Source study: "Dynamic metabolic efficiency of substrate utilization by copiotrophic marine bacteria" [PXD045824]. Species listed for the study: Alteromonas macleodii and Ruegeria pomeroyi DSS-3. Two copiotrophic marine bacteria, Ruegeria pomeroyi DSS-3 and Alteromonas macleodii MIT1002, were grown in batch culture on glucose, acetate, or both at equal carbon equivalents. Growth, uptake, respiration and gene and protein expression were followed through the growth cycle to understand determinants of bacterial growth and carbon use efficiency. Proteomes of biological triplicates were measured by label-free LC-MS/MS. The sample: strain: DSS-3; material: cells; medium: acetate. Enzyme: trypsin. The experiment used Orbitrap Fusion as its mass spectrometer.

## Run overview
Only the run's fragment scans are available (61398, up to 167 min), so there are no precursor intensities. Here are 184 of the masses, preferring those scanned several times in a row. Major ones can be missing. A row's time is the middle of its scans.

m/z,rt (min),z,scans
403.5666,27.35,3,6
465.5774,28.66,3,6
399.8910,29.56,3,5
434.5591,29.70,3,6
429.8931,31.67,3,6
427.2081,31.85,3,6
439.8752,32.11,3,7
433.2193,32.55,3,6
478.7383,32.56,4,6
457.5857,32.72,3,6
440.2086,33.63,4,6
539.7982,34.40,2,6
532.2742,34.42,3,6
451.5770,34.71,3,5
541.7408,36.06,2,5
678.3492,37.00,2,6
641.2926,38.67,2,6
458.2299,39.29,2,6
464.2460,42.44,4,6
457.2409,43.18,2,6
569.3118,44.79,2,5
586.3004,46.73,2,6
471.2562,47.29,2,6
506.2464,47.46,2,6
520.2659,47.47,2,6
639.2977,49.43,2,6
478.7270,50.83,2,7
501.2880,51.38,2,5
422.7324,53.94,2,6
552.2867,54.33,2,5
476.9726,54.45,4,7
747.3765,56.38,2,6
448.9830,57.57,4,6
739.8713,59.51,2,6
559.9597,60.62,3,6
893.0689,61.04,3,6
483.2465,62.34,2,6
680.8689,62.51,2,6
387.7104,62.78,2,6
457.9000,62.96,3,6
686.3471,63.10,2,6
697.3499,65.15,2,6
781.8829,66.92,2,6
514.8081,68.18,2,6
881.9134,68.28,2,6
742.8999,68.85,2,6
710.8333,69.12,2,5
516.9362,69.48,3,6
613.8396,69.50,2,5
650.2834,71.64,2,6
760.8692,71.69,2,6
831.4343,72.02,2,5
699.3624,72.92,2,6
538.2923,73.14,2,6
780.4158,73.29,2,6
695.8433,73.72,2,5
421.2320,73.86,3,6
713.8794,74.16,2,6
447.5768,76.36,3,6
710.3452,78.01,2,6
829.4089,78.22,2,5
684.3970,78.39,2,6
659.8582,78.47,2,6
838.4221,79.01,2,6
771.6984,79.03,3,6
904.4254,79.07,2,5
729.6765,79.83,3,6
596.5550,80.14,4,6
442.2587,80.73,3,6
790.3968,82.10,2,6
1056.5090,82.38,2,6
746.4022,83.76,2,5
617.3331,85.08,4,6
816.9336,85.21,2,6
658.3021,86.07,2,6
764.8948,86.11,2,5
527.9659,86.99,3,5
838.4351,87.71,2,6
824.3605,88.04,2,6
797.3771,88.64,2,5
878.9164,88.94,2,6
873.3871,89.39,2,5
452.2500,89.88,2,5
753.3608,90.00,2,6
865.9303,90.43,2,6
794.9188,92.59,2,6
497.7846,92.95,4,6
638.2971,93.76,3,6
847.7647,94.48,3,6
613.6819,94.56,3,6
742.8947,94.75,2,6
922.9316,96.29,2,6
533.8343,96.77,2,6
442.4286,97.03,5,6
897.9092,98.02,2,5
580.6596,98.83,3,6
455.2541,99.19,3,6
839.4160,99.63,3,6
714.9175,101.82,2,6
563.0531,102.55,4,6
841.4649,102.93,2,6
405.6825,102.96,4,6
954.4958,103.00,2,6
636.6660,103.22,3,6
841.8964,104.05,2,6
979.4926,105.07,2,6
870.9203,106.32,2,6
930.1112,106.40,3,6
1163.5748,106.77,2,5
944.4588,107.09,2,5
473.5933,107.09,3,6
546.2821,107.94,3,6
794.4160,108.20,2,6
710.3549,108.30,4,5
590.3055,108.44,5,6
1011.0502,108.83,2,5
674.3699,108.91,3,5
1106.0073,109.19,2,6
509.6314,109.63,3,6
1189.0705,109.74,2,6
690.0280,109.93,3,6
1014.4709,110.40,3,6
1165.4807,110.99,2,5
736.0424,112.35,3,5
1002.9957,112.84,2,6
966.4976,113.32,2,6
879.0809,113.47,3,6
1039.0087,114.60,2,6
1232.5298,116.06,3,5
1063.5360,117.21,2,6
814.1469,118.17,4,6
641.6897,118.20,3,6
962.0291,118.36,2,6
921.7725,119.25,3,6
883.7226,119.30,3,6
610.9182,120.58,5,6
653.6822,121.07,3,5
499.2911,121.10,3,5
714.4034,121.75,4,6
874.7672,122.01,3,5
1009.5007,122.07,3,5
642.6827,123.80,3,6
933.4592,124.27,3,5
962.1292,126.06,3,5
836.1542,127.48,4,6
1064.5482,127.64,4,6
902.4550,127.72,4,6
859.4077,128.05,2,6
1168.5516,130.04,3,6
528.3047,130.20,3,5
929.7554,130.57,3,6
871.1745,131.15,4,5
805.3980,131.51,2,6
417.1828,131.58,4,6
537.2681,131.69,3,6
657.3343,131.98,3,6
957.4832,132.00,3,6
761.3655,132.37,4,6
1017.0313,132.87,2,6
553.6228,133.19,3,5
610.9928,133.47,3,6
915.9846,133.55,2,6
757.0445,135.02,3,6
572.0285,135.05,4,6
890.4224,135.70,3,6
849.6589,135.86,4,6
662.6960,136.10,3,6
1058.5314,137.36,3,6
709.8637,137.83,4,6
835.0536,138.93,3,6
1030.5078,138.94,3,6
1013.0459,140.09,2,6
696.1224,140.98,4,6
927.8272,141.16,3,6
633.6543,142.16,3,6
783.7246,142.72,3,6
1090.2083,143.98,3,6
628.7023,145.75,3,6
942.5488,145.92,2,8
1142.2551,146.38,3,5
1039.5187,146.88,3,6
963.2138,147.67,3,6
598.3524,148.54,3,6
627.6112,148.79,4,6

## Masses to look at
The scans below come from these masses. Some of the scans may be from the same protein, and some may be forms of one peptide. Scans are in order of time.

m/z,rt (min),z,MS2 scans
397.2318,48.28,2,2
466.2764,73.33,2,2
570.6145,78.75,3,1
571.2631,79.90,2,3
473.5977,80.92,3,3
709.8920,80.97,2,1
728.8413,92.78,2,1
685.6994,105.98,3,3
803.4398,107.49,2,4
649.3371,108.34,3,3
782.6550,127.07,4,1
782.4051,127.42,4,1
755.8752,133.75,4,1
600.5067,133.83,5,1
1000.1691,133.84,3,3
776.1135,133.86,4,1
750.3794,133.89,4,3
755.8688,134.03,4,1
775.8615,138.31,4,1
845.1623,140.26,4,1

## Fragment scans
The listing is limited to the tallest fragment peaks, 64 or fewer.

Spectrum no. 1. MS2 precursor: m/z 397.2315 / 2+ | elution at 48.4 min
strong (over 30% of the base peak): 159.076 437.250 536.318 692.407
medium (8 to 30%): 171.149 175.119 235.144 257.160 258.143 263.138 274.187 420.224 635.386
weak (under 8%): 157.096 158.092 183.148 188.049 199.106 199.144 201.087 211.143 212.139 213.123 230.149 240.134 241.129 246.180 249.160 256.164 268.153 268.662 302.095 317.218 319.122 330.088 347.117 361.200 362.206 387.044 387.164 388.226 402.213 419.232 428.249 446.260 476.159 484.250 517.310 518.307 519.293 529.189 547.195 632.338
Fragment annotation:
y1 +R 175.119
y2 +V 274.187
y3 +Y 437.250
y4 +V 536.318
y4 2+ 268.662
y5 +V 635.386
y6 +G 692.407
b2 +TG 159.076
b3 +V 258.143
y1-NH3 158.092
y2-NH3 257.160
y3-NH3 420.224
y4-H2O 518.307
y4-NH3 519.293
b3-H2O 240.134
a3 230.149
precursor-H2O 2+ 388.226
internal GV 157.096
internal VV-CO 171.149
internal VV 199.144
internal VY-CO 235.144
internal GVV 256.164
internal VY 263.138
internal VVY 362.206
Hits:
1. TGVVYVR [99%]
Source protein: Uncharacterized protein (SPO0355, Q5LXD5)

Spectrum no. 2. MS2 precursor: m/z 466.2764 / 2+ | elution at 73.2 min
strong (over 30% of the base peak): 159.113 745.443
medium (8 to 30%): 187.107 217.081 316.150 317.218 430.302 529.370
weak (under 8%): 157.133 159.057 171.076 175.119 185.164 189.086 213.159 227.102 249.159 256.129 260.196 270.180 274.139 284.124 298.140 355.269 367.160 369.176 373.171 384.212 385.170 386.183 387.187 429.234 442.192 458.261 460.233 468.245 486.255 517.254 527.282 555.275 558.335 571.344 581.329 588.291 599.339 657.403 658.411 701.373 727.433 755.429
Fragment annotation:
y2 +LK 260.196
y3 +G 317.218
y4 +I 430.302
y5 +V 529.370
y6 +E 658.411
y7 +S 745.443
b2 +SV 187.107
b3 +S 274.139
y7-H2O 727.433
b3-H2O 256.129
b4-H2O 385.170
a2 159.113
internal VI-CO 185.164
internal SE-CO 189.086
internal VI 213.159
internal SE 217.081
internal VIG 270.180
internal VSE-H2O 298.140
internal VSE 316.150
internal SEVI 429.234
Hits:
1. SVSEVIGLK [99%]
Source protein: Uncharacterized protein (SPO0355, Q5LXD5)

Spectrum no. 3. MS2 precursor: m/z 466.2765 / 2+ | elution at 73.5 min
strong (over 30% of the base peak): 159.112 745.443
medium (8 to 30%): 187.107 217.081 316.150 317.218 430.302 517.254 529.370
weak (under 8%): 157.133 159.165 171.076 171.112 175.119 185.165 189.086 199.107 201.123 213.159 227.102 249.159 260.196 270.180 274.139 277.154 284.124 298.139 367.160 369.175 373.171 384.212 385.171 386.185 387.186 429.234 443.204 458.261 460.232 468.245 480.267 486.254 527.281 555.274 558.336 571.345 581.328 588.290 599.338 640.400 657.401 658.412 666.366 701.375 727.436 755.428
The same precursor as scan 2 and at about the same time. Recurring here: that scan's b2, b3, y2, y3, y4, y5, y6 and y7.
Fragment annotation:
y2 +LK 260.196
y3 +G 317.218
y4 +I 430.302
y5 +V 529.370
y6 +E 658.412
y7 +S 745.443
b2 +SV 187.107
b3 +S 274.139
y6-H2O 640.400
y7-H2O 727.436
b4-H2O 385.171
a2 159.112
internal IG 171.112
internal VI-CO 185.165
internal SE-CO 189.086
internal VI 213.159
internal SE 217.081
internal VIG 270.180
internal VSE-H2O 298.139
internal VSE 316.150
internal SEVI 429.234
Hits:
1. SVSEVIGLK [99%]
Source protein: Uncharacterized protein (SPO0355, Q5LXD5)

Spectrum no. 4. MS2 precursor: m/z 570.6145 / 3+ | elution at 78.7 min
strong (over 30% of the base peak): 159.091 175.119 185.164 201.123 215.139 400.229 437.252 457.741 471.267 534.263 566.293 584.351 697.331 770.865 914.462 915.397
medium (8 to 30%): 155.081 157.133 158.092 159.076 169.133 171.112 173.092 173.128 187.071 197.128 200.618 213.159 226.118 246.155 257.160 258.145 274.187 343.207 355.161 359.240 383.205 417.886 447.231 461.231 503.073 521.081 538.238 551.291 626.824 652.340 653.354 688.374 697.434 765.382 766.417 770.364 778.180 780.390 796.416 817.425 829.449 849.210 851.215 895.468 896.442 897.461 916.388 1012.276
Fragment annotation:
y1 +R 175.119
y2 +V 274.187
y3 +Y 437.252
y4 +E 566.293
y5 +M 697.331
y6 +V 796.416
y7 +T 897.461
y12 2+ 770.364
b2 +GL 171.112
y1-NH3 158.092
a3 257.160
y12 2+ M+1 770.865
Hits:
1. GLNQRDETVMEYVR [99%]
Source protein: Uncharacterized protein (SPO0355, Q5LXD5)

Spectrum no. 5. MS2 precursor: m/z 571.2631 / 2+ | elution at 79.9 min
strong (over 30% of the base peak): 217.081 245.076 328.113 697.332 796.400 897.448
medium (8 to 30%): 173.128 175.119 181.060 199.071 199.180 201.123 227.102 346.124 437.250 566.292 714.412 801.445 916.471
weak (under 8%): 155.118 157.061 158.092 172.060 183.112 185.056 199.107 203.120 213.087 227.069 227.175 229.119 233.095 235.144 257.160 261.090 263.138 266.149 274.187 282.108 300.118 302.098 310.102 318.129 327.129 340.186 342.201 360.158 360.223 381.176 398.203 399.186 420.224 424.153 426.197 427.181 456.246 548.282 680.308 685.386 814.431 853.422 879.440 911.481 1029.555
Relative to scan 4, the neutral mass is about 568.31 Da lighter. Recurring here: that scan's y1, y2, y3, y4, y5, y6 and y7.
Fragment annotation:
y1 +R 175.119
y2 +V 274.187
y3 +Y 437.250
y4 +E 566.292
y5 +M 697.332
y6 +V 796.400
y7 +T 897.448
b2 +DE 245.076
b3 +T 346.124
y1-NH3 158.092
y2-NH3 257.160
y3-NH3 420.224
y4-H2O 548.282
y5-NH3 680.308
y7-H2O 879.440
b3-H2O 328.113
b4-H2O 427.181
a2 217.081
a3 318.129
internal TV-CO 173.128
internal TV-H2O 183.112
internal TV 201.123
internal ME-CO 233.095
internal YV-CO 235.144
internal ME 261.090
internal YV 263.138
internal VME 360.158
internal MEY 424.153
Hits:
1. DETVMEYVR [99%]
Source protein: Uncharacterized protein (SPO0355, Q5LXD5)
Likely interfering peptide: LLDSPVEITR [z=2] - b2 227.175, b3 342.201, y6 714.412, y7 801.445, y8 916.471, y9 1029.555

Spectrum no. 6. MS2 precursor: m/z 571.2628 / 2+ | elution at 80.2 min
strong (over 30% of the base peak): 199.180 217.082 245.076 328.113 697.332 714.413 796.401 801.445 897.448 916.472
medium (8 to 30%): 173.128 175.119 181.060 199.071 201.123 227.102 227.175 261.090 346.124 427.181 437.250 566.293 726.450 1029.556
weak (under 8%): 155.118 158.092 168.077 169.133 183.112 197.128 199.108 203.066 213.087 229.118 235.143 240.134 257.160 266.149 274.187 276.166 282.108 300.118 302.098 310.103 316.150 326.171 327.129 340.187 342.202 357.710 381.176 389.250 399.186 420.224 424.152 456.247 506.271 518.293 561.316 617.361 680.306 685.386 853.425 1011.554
Same precursor as scan 5 and at about the same time. The peaks in common include that scan's b3, y1, y2, y3, y4, y5, y6 and y7.
Fragment annotation:
y1 +R 175.119
y2 +V 274.187
y3 +Y 437.250
y4 +E 566.293
y5 +M 697.332
y6 +V 796.401
y7 +T 897.448
b2 +DE 245.076
b3 +T 346.124
y1-NH3 158.092
y2-NH3 257.160
y3-NH3 420.224
y5-NH3 680.306
b3-H2O 328.113
b4-H2O 427.181
a2 217.082
internal TV-CO 173.128
internal TV-H2O 183.112
internal TV 201.123
internal ME 261.090
internal MEY 424.152
Hits:
1. DETVMEYVR [99%]
Source protein: Uncharacterized protein (SPO0355, Q5LXD5)
Likely interfering peptide: LLDSPVEITR [z=2] - b2 227.175, y2 276.166, b3 342.202, y3 389.250, y4 518.293, y5 617.361, y6 714.413, y7 801.445, y8 916.472, y9 1029.556

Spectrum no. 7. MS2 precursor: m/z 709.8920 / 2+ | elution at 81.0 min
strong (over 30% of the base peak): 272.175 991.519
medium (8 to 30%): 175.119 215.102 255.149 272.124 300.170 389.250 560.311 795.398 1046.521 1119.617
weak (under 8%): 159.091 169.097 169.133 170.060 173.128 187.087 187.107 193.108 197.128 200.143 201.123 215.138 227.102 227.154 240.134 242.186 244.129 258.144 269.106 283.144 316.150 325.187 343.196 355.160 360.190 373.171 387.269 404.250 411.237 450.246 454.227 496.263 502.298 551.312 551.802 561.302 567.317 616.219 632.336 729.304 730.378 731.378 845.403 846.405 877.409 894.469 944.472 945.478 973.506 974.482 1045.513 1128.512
Fragment annotation:
y1 +R 175.119
y3 +TL 389.250
y5 +GD 561.302
y6 +A 632.336
y7 +Y 795.398
y8 +V 894.469
y9 +P 991.519
y9 2+ 496.263
y10 +K 1119.617
y10 2+ 560.311
b2 +WL 300.170
y9-H2O 973.506
y10-NH3 2+ 551.802
b3-NH3 411.237
a2 272.175
internal PV-CO 169.133
internal PV 197.128
internal TL 215.138
internal LK 242.186
internal PVY 360.190
W immonium 159.091
Hits:
1. WLKPVYAGDTLR [99%]
Source protein: Uncharacterized protein (SPO0355, Q5LXD5)
Likely interfering peptide: VDGVTVDYYSAVK [z=2] - b2 215.102, b3 272.124, y4 404.250, y5 567.317, y6 730.378, y7 845.403, y8 944.472, y9 1045.513

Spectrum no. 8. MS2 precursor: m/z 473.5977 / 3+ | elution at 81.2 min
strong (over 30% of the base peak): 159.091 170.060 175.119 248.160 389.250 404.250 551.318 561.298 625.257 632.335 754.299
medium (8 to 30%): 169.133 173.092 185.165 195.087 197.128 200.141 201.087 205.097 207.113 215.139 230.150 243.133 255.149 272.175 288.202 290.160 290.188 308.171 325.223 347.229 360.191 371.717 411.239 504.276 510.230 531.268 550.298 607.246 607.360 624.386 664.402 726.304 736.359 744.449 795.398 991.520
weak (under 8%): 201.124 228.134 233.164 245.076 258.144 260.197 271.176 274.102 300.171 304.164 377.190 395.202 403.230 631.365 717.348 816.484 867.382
Same neutral mass as scan 7, at another charge and at about the same time. Shared peaks include scan 7's b2, y1, y3, y5, y6, y7 and y9.
Fragment annotation:
y1 +R 175.119
y2 +L 288.202
y3 +T 389.250
y4 +D 504.276
y5 +G 561.298
y6 +A 632.335
y7 +Y 795.398
y9 +PV 991.520
b2 +WL 300.171
b5 +KPV 624.386
y2-NH3 271.176
b3-NH3 411.239
b5-NH3 607.360
a2 272.175
internal GDT 274.102
internal KPV 325.223
internal PVY 360.191
W immonium 159.091
Hits:
1. WLKPVYAGDTLR [99%]
Source protein: Uncharacterized protein (SPO0355, Q5LXD5)
Likely interfering peptide: HGLSDDEIFGVTK [z=3] - b2 195.087, y2 248.160, b3 308.171, y3 347.229, b4 395.202, y4 404.250, b5 510.230, y5 551.318, b6 625.257, y6 664.402, b7 754.299, b8 867.382

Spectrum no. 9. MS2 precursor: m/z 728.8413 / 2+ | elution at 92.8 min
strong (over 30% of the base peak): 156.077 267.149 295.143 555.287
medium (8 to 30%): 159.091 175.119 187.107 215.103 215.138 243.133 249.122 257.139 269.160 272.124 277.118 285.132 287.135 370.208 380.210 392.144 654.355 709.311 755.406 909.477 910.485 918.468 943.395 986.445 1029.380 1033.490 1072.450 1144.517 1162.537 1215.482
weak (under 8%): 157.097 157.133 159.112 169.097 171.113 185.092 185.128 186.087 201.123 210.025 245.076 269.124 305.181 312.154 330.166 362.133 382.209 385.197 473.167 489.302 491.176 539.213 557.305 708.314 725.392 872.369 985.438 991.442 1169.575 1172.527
Fragment annotation:
y1 +H 156.077
y2 +L 269.160
y3 +T 370.208
y5 +GQ 555.287
y6 +V 654.355
y7 +T 755.406
y8 +Y 918.468
y9 +D 1033.490
y10 +E 1162.537
b2 +FF 295.143
b4 +ED 539.213
y10-H2O 1144.517
a2 267.149
internal VG 157.097
internal GQ 186.087
internal TV 201.123
internal TL 215.138
internal ED 245.076
internal FE-CO 249.122
internal GQT-H2O 269.124
internal FE 277.118
internal GQT 287.135
internal FED 392.144
Hits:
1. FFEDYTVGQTLH [99%]
Source protein: Uncharacterized protein (SPO0355, Q5LXD5)

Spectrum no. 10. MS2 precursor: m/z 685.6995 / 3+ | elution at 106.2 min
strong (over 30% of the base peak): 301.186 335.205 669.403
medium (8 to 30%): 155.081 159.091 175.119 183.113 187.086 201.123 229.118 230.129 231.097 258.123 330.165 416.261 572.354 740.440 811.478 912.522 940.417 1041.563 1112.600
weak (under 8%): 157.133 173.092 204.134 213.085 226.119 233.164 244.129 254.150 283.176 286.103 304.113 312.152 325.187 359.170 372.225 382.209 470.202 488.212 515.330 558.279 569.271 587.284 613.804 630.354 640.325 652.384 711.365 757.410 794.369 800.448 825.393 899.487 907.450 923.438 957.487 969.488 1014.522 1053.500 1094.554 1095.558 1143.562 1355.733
Fragment annotation:
y1 +R 175.119
y4 +GAL 416.261
y5 +V 515.330
y6 +G 572.354
y7 +P 669.403
y7 2+ 335.205
y8 +A 740.440
y9 +A 811.478
y10 +T 912.522
y11 +E 1041.563
y12 +A 1112.600
y14 +DK 1355.733
y18 2+ 899.487
b2 +AW 258.123
b3 +T 359.170
b4 +E 488.212
b5 +V 587.284
b9 1014.522
b10 +E 1143.562
b4-H2O 470.202
b5-H2O 569.271
b11-H2O 2+ 613.804
a2 230.129
internal PG 155.081
internal TA 173.092
internal EV-CO 201.123
internal TE-H2O 213.085
internal APG 226.119
internal EV 229.118
internal TE 231.097
internal DK 244.129
internal PGV 254.150
internal TEV-H2O 312.152
internal APGV 325.187
internal TEV 330.165
internal PGVGA 382.209
W immonium 159.091
Hits:
1. AWTEVLDKAETAAPGVGALR [99%]
Source protein: Uncharacterized protein (SPO0355, Q5LXD5)

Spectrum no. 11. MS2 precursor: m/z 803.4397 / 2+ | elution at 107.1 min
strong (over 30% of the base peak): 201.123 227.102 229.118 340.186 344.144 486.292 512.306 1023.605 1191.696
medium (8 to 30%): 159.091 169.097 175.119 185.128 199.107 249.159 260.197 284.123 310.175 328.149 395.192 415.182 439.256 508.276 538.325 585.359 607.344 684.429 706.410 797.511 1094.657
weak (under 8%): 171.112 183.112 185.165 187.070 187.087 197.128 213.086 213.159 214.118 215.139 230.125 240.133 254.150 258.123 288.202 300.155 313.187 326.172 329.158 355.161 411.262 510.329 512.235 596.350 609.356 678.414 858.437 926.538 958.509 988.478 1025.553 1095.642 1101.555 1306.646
Fragment annotation:
y2 +LK 260.197
y4 +PE 486.292
y5 +V 585.359
y6 +V 684.429
y7 +I 797.511
y9 +PE 1023.605
y9 2+ 512.306
y11 +PA 1191.696
y11 2+ 596.350
b2 +DL 229.118
b3 +D 344.144
b4 +A 415.182
b5 +P 512.235
a2 201.123
internal AP 169.097
internal IV-CO 185.165
internal DA 187.070
internal VP 197.128
internal PE-CO 199.107
internal IV 213.159
internal PE 227.102
internal APA 240.133
internal DAP 284.123
internal LDA 300.155
internal VPE 326.172
internal PEI 340.186
internal DAPA 355.161
internal PAPE 395.192
internal PEIV 439.256
internal PAPEI 508.276
internal PEIVV 538.325
internal PAPEIV 607.344
Hits:
1. DLDAPAPEIVVPELK [99%]
Source protein: Uncharacterized protein (SPO0355, Q5LXD5)

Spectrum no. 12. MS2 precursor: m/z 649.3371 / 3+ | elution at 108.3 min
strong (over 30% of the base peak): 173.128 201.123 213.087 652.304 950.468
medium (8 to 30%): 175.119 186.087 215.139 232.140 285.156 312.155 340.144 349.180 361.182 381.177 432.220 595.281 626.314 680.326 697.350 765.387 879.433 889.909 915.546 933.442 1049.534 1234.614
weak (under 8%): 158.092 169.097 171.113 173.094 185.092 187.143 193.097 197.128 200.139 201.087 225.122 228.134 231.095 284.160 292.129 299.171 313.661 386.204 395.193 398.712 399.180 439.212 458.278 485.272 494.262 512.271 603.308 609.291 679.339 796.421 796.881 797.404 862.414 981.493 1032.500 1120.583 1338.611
Fragment annotation:
y1 +R 175.119
y2 +G 232.140
y3 +E 361.182
y4 +A 432.220
y5 +Y 595.281
y6 +G 652.304
y7 +L 765.387
y8 +N 879.433
y9 +A 950.468
y10 +V 1049.534
y11 +A 1120.583
y12 +N 1234.614
b2 +TV 201.123
b5 +PDV 512.271
y1-NH3 158.092
y9-NH3 933.442
y10-NH3 1032.500
b4-H2O 395.193
b5-H2O 494.262
a2 173.128
internal AV 171.113
internal PD-CO 185.092
internal NA 186.087
internal VP 197.128
internal LN-CO 200.139
internal AE 201.087
internal PD 213.087
internal LN 228.134
internal NAV 285.156
internal GYA 292.129
internal LNA 299.171
internal VPD 312.155
internal SLNA 386.204
internal PDVSLN 626.314
Hits:
1. TVPDVSLNAVANLGYAEGR [99%]
Source protein: Uncharacterized protein (SPO0355, Q5LXD5)

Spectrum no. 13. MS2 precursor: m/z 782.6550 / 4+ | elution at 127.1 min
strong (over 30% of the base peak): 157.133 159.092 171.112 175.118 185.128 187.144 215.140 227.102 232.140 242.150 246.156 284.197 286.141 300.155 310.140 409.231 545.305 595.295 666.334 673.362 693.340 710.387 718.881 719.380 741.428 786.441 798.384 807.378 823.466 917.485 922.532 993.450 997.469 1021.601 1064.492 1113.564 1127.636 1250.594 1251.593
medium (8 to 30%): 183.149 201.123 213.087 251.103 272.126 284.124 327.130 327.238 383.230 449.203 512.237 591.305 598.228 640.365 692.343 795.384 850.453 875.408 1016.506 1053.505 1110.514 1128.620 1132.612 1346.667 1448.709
Fragment annotation:
y1 +R 175.118
y3 +PH 409.231
y5 +GE 595.295
y6 +A 666.334
y8 +AL 850.453
y12 1346.667
y19 2+ 1053.505
b7 710.387
b8 +L 823.466
b9 +V 922.532
b10 +V 1021.601
b18-H2O 2+ 917.485
internal LAG 242.150
internal PEG 284.124
internal GLD 286.141
internal EGL 300.155
internal PND 327.130
internal PEGLD 512.237
Hits:
1. KALAPNDLVVPEGLDFTAYDFALAGEPHR with an M+1 precursor [90%]
Source protein: Uncharacterized protein (SPO0355, Q5LXD5)

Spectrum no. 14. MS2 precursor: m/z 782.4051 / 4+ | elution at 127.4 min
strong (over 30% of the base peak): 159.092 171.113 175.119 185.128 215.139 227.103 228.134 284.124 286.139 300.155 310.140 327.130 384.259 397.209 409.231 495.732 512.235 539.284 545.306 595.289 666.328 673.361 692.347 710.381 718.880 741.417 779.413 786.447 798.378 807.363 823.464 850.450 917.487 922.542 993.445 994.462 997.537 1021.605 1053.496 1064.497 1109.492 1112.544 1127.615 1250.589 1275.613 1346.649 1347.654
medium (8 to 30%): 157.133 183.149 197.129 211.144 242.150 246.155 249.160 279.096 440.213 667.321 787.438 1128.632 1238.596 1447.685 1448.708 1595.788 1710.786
Fragment annotation:
y1 +R 175.119
y3 +PH 409.231
y5 +GE 595.289
y6 +A 666.328
y7 +L 779.413
y8 +A 850.450
y9 +F 997.537
y10 +D 1112.544
y11 +Y 1275.613
y12 +A 1346.649
y13 +T 1447.685
y19 2+ 1053.496
b4 384.259
b7 +PND 710.381
b8 +L 823.464
b9 +V 922.542
b10 +V 1021.605
b18-H2O 2+ 917.487
internal AL-CO 157.133
internal AL 185.128
internal VP 197.129
internal PE 227.103
internal LAG 242.150
internal YD 279.096
internal PEG 284.124
internal EGL 300.155
internal PND 327.130
internal PEGL 397.209
internal PNDL 440.213
internal PEGLD 512.235
internal PNDLV 539.284
y12 M+1 1347.654
Hits:
1. KALAPNDLVVPEGLDFTAYDFALAGEPHR [99%]
Source protein: Uncharacterized protein (SPO0355, Q5LXD5)
Likely interfering peptide: GIDYITDMPPDPIMIQGLEAR [z=3] - b2 171.113, y2 246.155, b3 286.139, y5 545.306, y6 673.361, y7 786.447, y10 1127.615

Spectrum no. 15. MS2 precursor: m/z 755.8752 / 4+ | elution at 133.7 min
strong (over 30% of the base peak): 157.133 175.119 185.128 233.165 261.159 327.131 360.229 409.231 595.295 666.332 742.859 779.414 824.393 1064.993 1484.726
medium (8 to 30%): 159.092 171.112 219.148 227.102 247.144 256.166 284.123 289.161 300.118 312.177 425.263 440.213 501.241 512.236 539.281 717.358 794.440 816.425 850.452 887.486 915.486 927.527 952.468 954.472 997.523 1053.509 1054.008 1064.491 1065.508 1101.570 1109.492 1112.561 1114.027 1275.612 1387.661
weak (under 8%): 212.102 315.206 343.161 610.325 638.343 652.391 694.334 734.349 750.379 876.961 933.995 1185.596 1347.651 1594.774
Against scan 14, this peptide measures about 106.12 Da lighter. Shared peaks include scan 14's y1, y3, y5, y6, y7, y8, y9 and y11.
Fragment annotation:
y1 +R 175.119
y2 +H 312.177
y3 +P 409.231
y5 +GE 595.295
y6 +A 666.332
y7 +L 779.414
y8 +A 850.452
y9 +F 997.523
y11 +YD 1275.612
y14 +FTA 1594.774
y19 2+ 1064.491
y20 2+ +V 1114.027
b2 +AL 185.128
b3 +A 256.166
b8 794.440
a2 157.133
internal PEG 284.123
internal PND 327.131
internal NDL 343.161
internal PNDL 440.213
internal PNDLV 539.281
y19 2+ M+1 1064.993
Hits:
1. ALAPNDLVVPEGLDFTAYDFALAGEPHR with a sodium ion in place of a proton (+21.982 Da); the site is not settled [90%]
Source protein: Uncharacterized protein (SPO0355, Q5LXD5)

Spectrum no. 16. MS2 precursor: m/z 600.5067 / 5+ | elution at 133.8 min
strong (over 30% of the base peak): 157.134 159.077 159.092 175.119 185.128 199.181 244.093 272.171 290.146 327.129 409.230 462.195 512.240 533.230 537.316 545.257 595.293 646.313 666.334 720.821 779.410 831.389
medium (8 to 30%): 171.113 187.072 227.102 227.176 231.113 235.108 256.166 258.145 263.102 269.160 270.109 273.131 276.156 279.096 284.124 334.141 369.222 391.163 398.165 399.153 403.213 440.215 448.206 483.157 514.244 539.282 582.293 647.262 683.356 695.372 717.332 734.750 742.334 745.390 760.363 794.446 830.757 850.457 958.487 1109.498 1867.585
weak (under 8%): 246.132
Against scan 15, this peptide measures about 21.97 Da lighter. Recurring here: scan 15's b3, b8, y1, y3, y5, y6, y7 and y8.
Fragment annotation:
y1 +R 175.119
y3 +PH 409.230
y5 +GE 595.293
y6 +A 666.334
y7 +L 779.410
y8 +A 850.457
b2 +AL 185.128
b3 +A 256.166
b6 +PND 582.293
b7 +L 695.372
b8 +V 794.446
a2 157.134
internal PEG 284.124
internal PND 327.129
internal DFA 334.141
internal APND 398.165
internal PNDL 440.215
internal PNDLV 539.282
Hits:
1. ALAPNDLVVPEGLDFTAYDFALAGEPHR [90%]
Source protein: Uncharacterized protein (SPO0355, Q5LXD5)

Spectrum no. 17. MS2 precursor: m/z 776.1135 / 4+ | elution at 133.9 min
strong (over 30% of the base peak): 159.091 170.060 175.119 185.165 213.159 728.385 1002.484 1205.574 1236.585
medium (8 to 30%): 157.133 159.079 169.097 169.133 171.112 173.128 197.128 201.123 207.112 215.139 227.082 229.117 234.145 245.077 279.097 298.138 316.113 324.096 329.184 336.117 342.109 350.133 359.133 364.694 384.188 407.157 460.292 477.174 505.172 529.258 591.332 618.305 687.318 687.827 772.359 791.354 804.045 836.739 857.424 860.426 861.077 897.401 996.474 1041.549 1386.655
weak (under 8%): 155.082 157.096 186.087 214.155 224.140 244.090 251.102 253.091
Fragment annotation:
y1 +R 175.119
y4 +LAT 460.292
y5 +M 591.332
y6 +H 728.385
y6 2+ 364.694
y7 +E 857.424
y9 2+ +EA 529.258
y12 +TVE 1386.655
y23 3+ 836.739
y24 3+ +A 860.426
b3 +WGD 359.133
y18-NH3 2+ 996.474
internal GDY 336.117
internal DYA 350.133
internal GDYA 407.157
W immonium 159.091
Hits:
1. WGDYAVGETIDHVDGVTVEEAEHMLATR with an M+1 precursor [90%]
Source protein: Uncharacterized protein (SPO0355, Q5LXD5)

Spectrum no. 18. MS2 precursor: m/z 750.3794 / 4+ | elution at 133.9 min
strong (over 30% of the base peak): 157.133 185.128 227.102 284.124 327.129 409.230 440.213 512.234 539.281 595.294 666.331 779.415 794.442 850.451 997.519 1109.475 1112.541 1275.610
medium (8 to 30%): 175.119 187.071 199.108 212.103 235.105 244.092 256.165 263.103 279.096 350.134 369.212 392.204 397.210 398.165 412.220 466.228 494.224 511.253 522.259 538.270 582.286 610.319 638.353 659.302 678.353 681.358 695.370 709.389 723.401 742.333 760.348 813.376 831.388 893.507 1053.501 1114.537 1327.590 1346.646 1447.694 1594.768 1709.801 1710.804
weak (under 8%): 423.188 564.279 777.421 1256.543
Same neutral mass as scan 16, at another charge and at about the same time. The peaks in common include scan 16's b7, b8, y1, y3, y5, y6, y7 and y8.
Fragment annotation:
y1 +R 175.119
y3 +PH 409.230
y4 +E 538.270
y5 +G 595.294
y6 +A 666.331
y7 +L 779.415
y8 +A 850.451
y9 +F 997.519
y10 +D 1112.541
y11 +Y 1275.610
y12 +A 1346.646
y13 +T 1447.694
y14 +F 1594.768
y15 +D 1709.801
y19 2+ 1053.501
b2 +AL 185.128
b3 +A 256.165
b6 +PND 582.286
b7 +L 695.370
b8 +V 794.442
b9 +V 893.507
y3-NH3 392.204
b6-H2O 564.279
a2 157.133
internal EG 187.071
internal PE-CO 199.108
internal PN 212.103
internal PE 227.102
internal AY 235.105
internal DF 263.103
internal YD 279.096
internal PEG 284.124
internal PND 327.129
internal AYD 350.134
internal PEGL 397.210
internal APND 398.165
internal PNDL 440.213
internal PEGLD 512.234
internal PNDLV 539.281
internal PNDLVV 638.353
internal PEGLDF 659.302
y15 M+1 1710.804
Hits:
1. ALAPNDLVVPEGLDFTAYDFALAGEPHR [99%]
Source protein: Uncharacterized protein (SPO0355, Q5LXD5)

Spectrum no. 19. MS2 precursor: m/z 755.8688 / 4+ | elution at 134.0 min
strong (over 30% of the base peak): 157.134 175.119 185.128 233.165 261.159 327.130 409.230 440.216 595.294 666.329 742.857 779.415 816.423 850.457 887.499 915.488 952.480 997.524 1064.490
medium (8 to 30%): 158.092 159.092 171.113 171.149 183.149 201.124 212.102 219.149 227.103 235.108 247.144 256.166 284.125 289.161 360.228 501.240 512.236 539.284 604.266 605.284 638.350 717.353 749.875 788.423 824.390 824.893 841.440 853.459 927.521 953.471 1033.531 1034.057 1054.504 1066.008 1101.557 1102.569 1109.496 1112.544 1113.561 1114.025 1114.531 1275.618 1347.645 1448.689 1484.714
The same precursor as scan 15 and at about the same time. A modification may sit on another residue here, which would move the fragments between the two sites. Shared peaks include scan 15's y1, y3, y5, y6, y7, y8, y9 and y11.
Fragment annotation:
y1 +R 175.119
y3 +PH 409.230
y5 +GE 595.294
y6 +A 666.329
y7 +L 779.415
y8 +A 850.457
y9 +F 997.524
y10 +D 1112.544
y11 +Y 1275.618
b2 +AL 185.128
b3 +A 256.166
b6 +PND[+21.9819] 604.266
b7 +L 717.353
b8 +V 816.423
b9 +V 915.488
y1-NH3 158.092
a2 157.134
a8 788.423
a9 887.499
internal GL 171.113
internal PN 212.102
internal PE 227.103
internal AY 235.108
internal PEG 284.125
internal PEGLD 512.236
Hits:
1. ALAPNDLVVPEGLDFTAYDFALAGEPHR with a sodium ion in place of a proton (+21.982 Da) (unlocalised) [90%]
Source protein: Uncharacterized protein (SPO0355, Q5LXD5)

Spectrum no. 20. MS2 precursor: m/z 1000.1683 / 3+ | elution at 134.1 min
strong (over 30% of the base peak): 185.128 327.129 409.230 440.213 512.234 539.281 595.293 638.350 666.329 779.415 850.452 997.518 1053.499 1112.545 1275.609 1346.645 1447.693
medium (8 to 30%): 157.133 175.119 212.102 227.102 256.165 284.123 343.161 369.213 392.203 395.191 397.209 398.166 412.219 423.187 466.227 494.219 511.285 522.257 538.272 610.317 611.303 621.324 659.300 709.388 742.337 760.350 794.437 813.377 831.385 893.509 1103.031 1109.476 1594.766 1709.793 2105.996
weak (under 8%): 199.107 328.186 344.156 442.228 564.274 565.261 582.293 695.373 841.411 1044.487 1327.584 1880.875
The same neutral mass as scan 18, at another charge and at about the same time. The peaks in common include scan 18's y9, y10, y11, y12, y13, y14, y15 and y19 2+.
Fragment annotation:
y1 +R 175.119
y3 +PH 409.230
y4 +E 538.272
y5 +G 595.293
y6 +A 666.329
y7 +L 779.415
y8 +A 850.452
y9 +F 997.518
y10 +D 1112.545
y11 +Y 1275.609
y12 +A 1346.645
y13 +T 1447.693
y14 +F 1594.766
y15 +D 1709.793
y19 2105.996
y19 2+ 1053.499
y20 2+ +V 1103.031
b2 +AL 185.128
b3 +A 256.165
b6 +PND 582.293
b7 +L 695.373
b8 +V 794.437
b9 +V 893.509
y3-NH3 392.203
y19-H2O 2+ 1044.487
b6-H2O 564.274
b6-NH3 565.261
a2 157.133
internal PE-CO 199.107
internal PN 212.102
internal PE 227.102
internal PEG 284.123
internal PND 327.129
internal DLV 328.186
internal NDL 343.161
internal PEGL 397.209
internal APND 398.166
internal PNDL 440.213
internal NDLV 442.228
internal PEGLD 512.234
internal PNDLV 539.281
internal PNDLVV 638.350
internal PEGLDF 659.300
Hits:
1. ALAPNDLVVPEGLDFTAYDFALAGEPHR [99%]
Source protein: Uncharacterized protein (SPO0355, Q5LXD5)

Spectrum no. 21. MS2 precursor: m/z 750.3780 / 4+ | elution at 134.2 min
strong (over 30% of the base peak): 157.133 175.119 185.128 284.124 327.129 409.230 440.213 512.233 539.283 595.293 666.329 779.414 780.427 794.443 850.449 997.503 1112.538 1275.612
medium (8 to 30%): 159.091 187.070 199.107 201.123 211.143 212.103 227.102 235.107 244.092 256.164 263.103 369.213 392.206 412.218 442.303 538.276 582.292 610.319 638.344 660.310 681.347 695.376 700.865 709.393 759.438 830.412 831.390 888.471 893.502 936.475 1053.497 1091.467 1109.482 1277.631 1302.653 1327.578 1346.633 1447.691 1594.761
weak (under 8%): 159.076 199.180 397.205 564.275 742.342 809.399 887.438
Same neutral mass as scan 20, in a different charge state and at about the same time. Shared peaks include that scan's y8, y9, y10, y11, y12, y13, y14 and y19 2+.
Fragment annotation:
y1 +R 175.119
y3 +PH 409.230
y4 +E 538.276
y5 +G 595.293
y6 +A 666.329
y7 +L 779.414
y8 +A 850.449
y9 +F 997.503
y10 +D 1112.538
y11 +Y 1275.612
y12 +A 1346.633
y13 +T 1447.691
y14 +F 1594.761
y19 2+ 1053.497
b2 +AL 185.128
b3 +A 256.164
b6 +PND 582.292
b7 +L 695.376
b8 +V 794.443
b9 +V 893.502
y3-NH3 392.206
b6-H2O 564.275
a2 157.133
internal EG-CO 159.076
internal EG 187.070
internal PE-CO 199.107
internal PN 212.103
internal PE 227.102
internal AY 235.107
internal DF 263.103
internal PEG 284.124
internal PND 327.129
internal PEGL 397.205
internal PNDL 440.213
internal PEGLD 512.233
internal PNDLV 539.283
Hits:
1. ALAPNDLVVPEGLDFTAYDFALAGEPHR [99%]
Source protein: Uncharacterized protein (SPO0355, Q5LXD5)

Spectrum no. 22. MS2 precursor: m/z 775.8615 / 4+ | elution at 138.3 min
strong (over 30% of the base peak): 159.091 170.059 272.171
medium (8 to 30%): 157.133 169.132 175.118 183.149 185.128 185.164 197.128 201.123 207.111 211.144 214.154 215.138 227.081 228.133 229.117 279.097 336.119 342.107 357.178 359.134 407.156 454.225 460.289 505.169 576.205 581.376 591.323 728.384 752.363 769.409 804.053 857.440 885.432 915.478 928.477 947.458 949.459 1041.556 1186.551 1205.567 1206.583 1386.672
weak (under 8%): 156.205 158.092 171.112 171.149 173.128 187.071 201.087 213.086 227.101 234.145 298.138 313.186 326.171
Fragment annotation:
y1 +R 175.118
y4 +LAT 460.289
y5 +M 591.323
y6 +H 728.384
y7 +E 857.440
y8 +A 928.477
y10 +EE 1186.551
y12 +TV 1386.672
y17 2+ 947.458
b3 +WGD 359.134
y1-NH3 158.092
internal AVG 228.133
internal GDY 336.119
internal AVGE 357.178
internal GDYA 407.156
W immonium 159.091
Hits:
1. WGDYAVGETIDHVDGVTVEEAEHMLATR [90%]
Source protein: Uncharacterized protein (SPO0355, Q5LXD5)

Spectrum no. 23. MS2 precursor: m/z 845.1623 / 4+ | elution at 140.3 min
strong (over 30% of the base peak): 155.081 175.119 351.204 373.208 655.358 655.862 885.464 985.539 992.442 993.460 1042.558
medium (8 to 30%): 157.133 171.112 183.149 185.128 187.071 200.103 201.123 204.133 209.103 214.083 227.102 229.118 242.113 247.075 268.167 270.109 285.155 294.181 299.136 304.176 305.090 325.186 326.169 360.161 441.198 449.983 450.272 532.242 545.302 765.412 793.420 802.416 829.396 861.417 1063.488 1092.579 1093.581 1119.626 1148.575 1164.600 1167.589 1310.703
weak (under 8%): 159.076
Fragment annotation:
y2 +GK 204.133
y3 +F 351.204
y4 +V 450.272
y17 2+ 885.464
b2 +HA 209.103
b9 992.442
b10 +A 1063.488
b10 2+ 532.242
b3-H2O 304.176
internal PGS 242.113
internal GLP 268.167
internal SC[+57.0215]G 305.090
internal GLPG 325.186
internal PID 326.169
internal PIDD 441.198
Hits:
1. HALYSSDAFAQSC[+57.0215]GLPGSPIDDLAAFHVVFGK [60%]
2. something else [40%]
Source protein: Uncharacterized protein (SPO0355, Q5LXD5), if the peptide is right

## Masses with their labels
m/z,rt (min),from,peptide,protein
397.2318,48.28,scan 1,TGVVYVR,Uncharacterized protein (Q5LXD5)
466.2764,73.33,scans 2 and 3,SVSEVIGLK,Uncharacterized protein (Q5LXD5)
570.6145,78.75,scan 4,GLNQRDETVMEYVR,Uncharacterized protein (Q5LXD5)
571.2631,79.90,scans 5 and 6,DETVMEYVR,Uncharacterized protein (Q5LXD5)
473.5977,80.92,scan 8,WLKPVYAGDTLR,Uncharacterized protein (Q5LXD5)
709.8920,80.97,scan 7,WLKPVYAGDTLR,Uncharacterized protein (Q5LXD5)
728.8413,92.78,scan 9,FFEDYTVGQTLH,Uncharacterized protein (Q5LXD5)
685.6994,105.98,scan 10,AWTEVLDKAETAAPGVGALR,Uncharacterized protein (Q5LXD5)
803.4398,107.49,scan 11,DLDAPAPEIVVPELK,Uncharacterized protein (Q5LXD5)
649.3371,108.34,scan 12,TVPDVSLNAVANLGYAEGR,Uncharacterized protein (Q5LXD5)
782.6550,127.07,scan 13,KALAPNDLVVPEGLDFTAYDFALAGEPHR with an M+1 precursor,Uncharacterized protein (Q5LXD5)
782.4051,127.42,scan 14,KALAPNDLVVPEGLDFTAYDFALAGEPHR,Uncharacterized protein (Q5LXD5)
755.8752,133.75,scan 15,ALAPNDLVVPEGLDFTAYDFALAGEPHR + a sodium ion in place of a proton (+21.982 Da) (site open),Uncharacterized protein (Q5LXD5)
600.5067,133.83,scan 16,ALAPNDLVVPEGLDFTAYDFALAGEPHR,Uncharacterized protein (Q5LXD5)
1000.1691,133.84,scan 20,ALAPNDLVVPEGLDFTAYDFALAGEPHR,Uncharacterized protein (Q5LXD5)
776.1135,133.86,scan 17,WGDYAVGETIDHVDGVTVEEAEHMLATR with an M+1 precursor,Uncharacterized protein (Q5LXD5)
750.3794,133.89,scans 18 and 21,ALAPNDLVVPEGLDFTAYDFALAGEPHR,Uncharacterized protein (Q5LXD5)
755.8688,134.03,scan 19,"ALAPNDLVVPEGLDFTAYDFALAGEPHR, carrying a sodium ion in place of a proton (+21.982 Da) at an undetermined site",Uncharacterized protein (Q5LXD5)
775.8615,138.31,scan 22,WGDYAVGETIDHVDGVTVEEAEHMLATR,Uncharacterized protein (Q5LXD5)
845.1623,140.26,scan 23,HALYSSDAFAQSC[+57.0215]GLPGSPIDDLAAFHVVFGK (uncertain),"Uncharacterized protein (Q5LXD5), if the peptide is right"

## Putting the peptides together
- Scans 1, 2, 3, 4, 5, 6, 7, 8, 9, 10, 11, 12, 13, 14, 15, 16, 17, 18, 19, 20, 21 and 22: 12 peptides of Uncharacterized protein (SPO0355, Q5LXD5). These scans cover residues 9-20, 75-114, 121-127, 130-143, 151-222 and 286-305 of its 342 residues. Scan 23 may belong here too.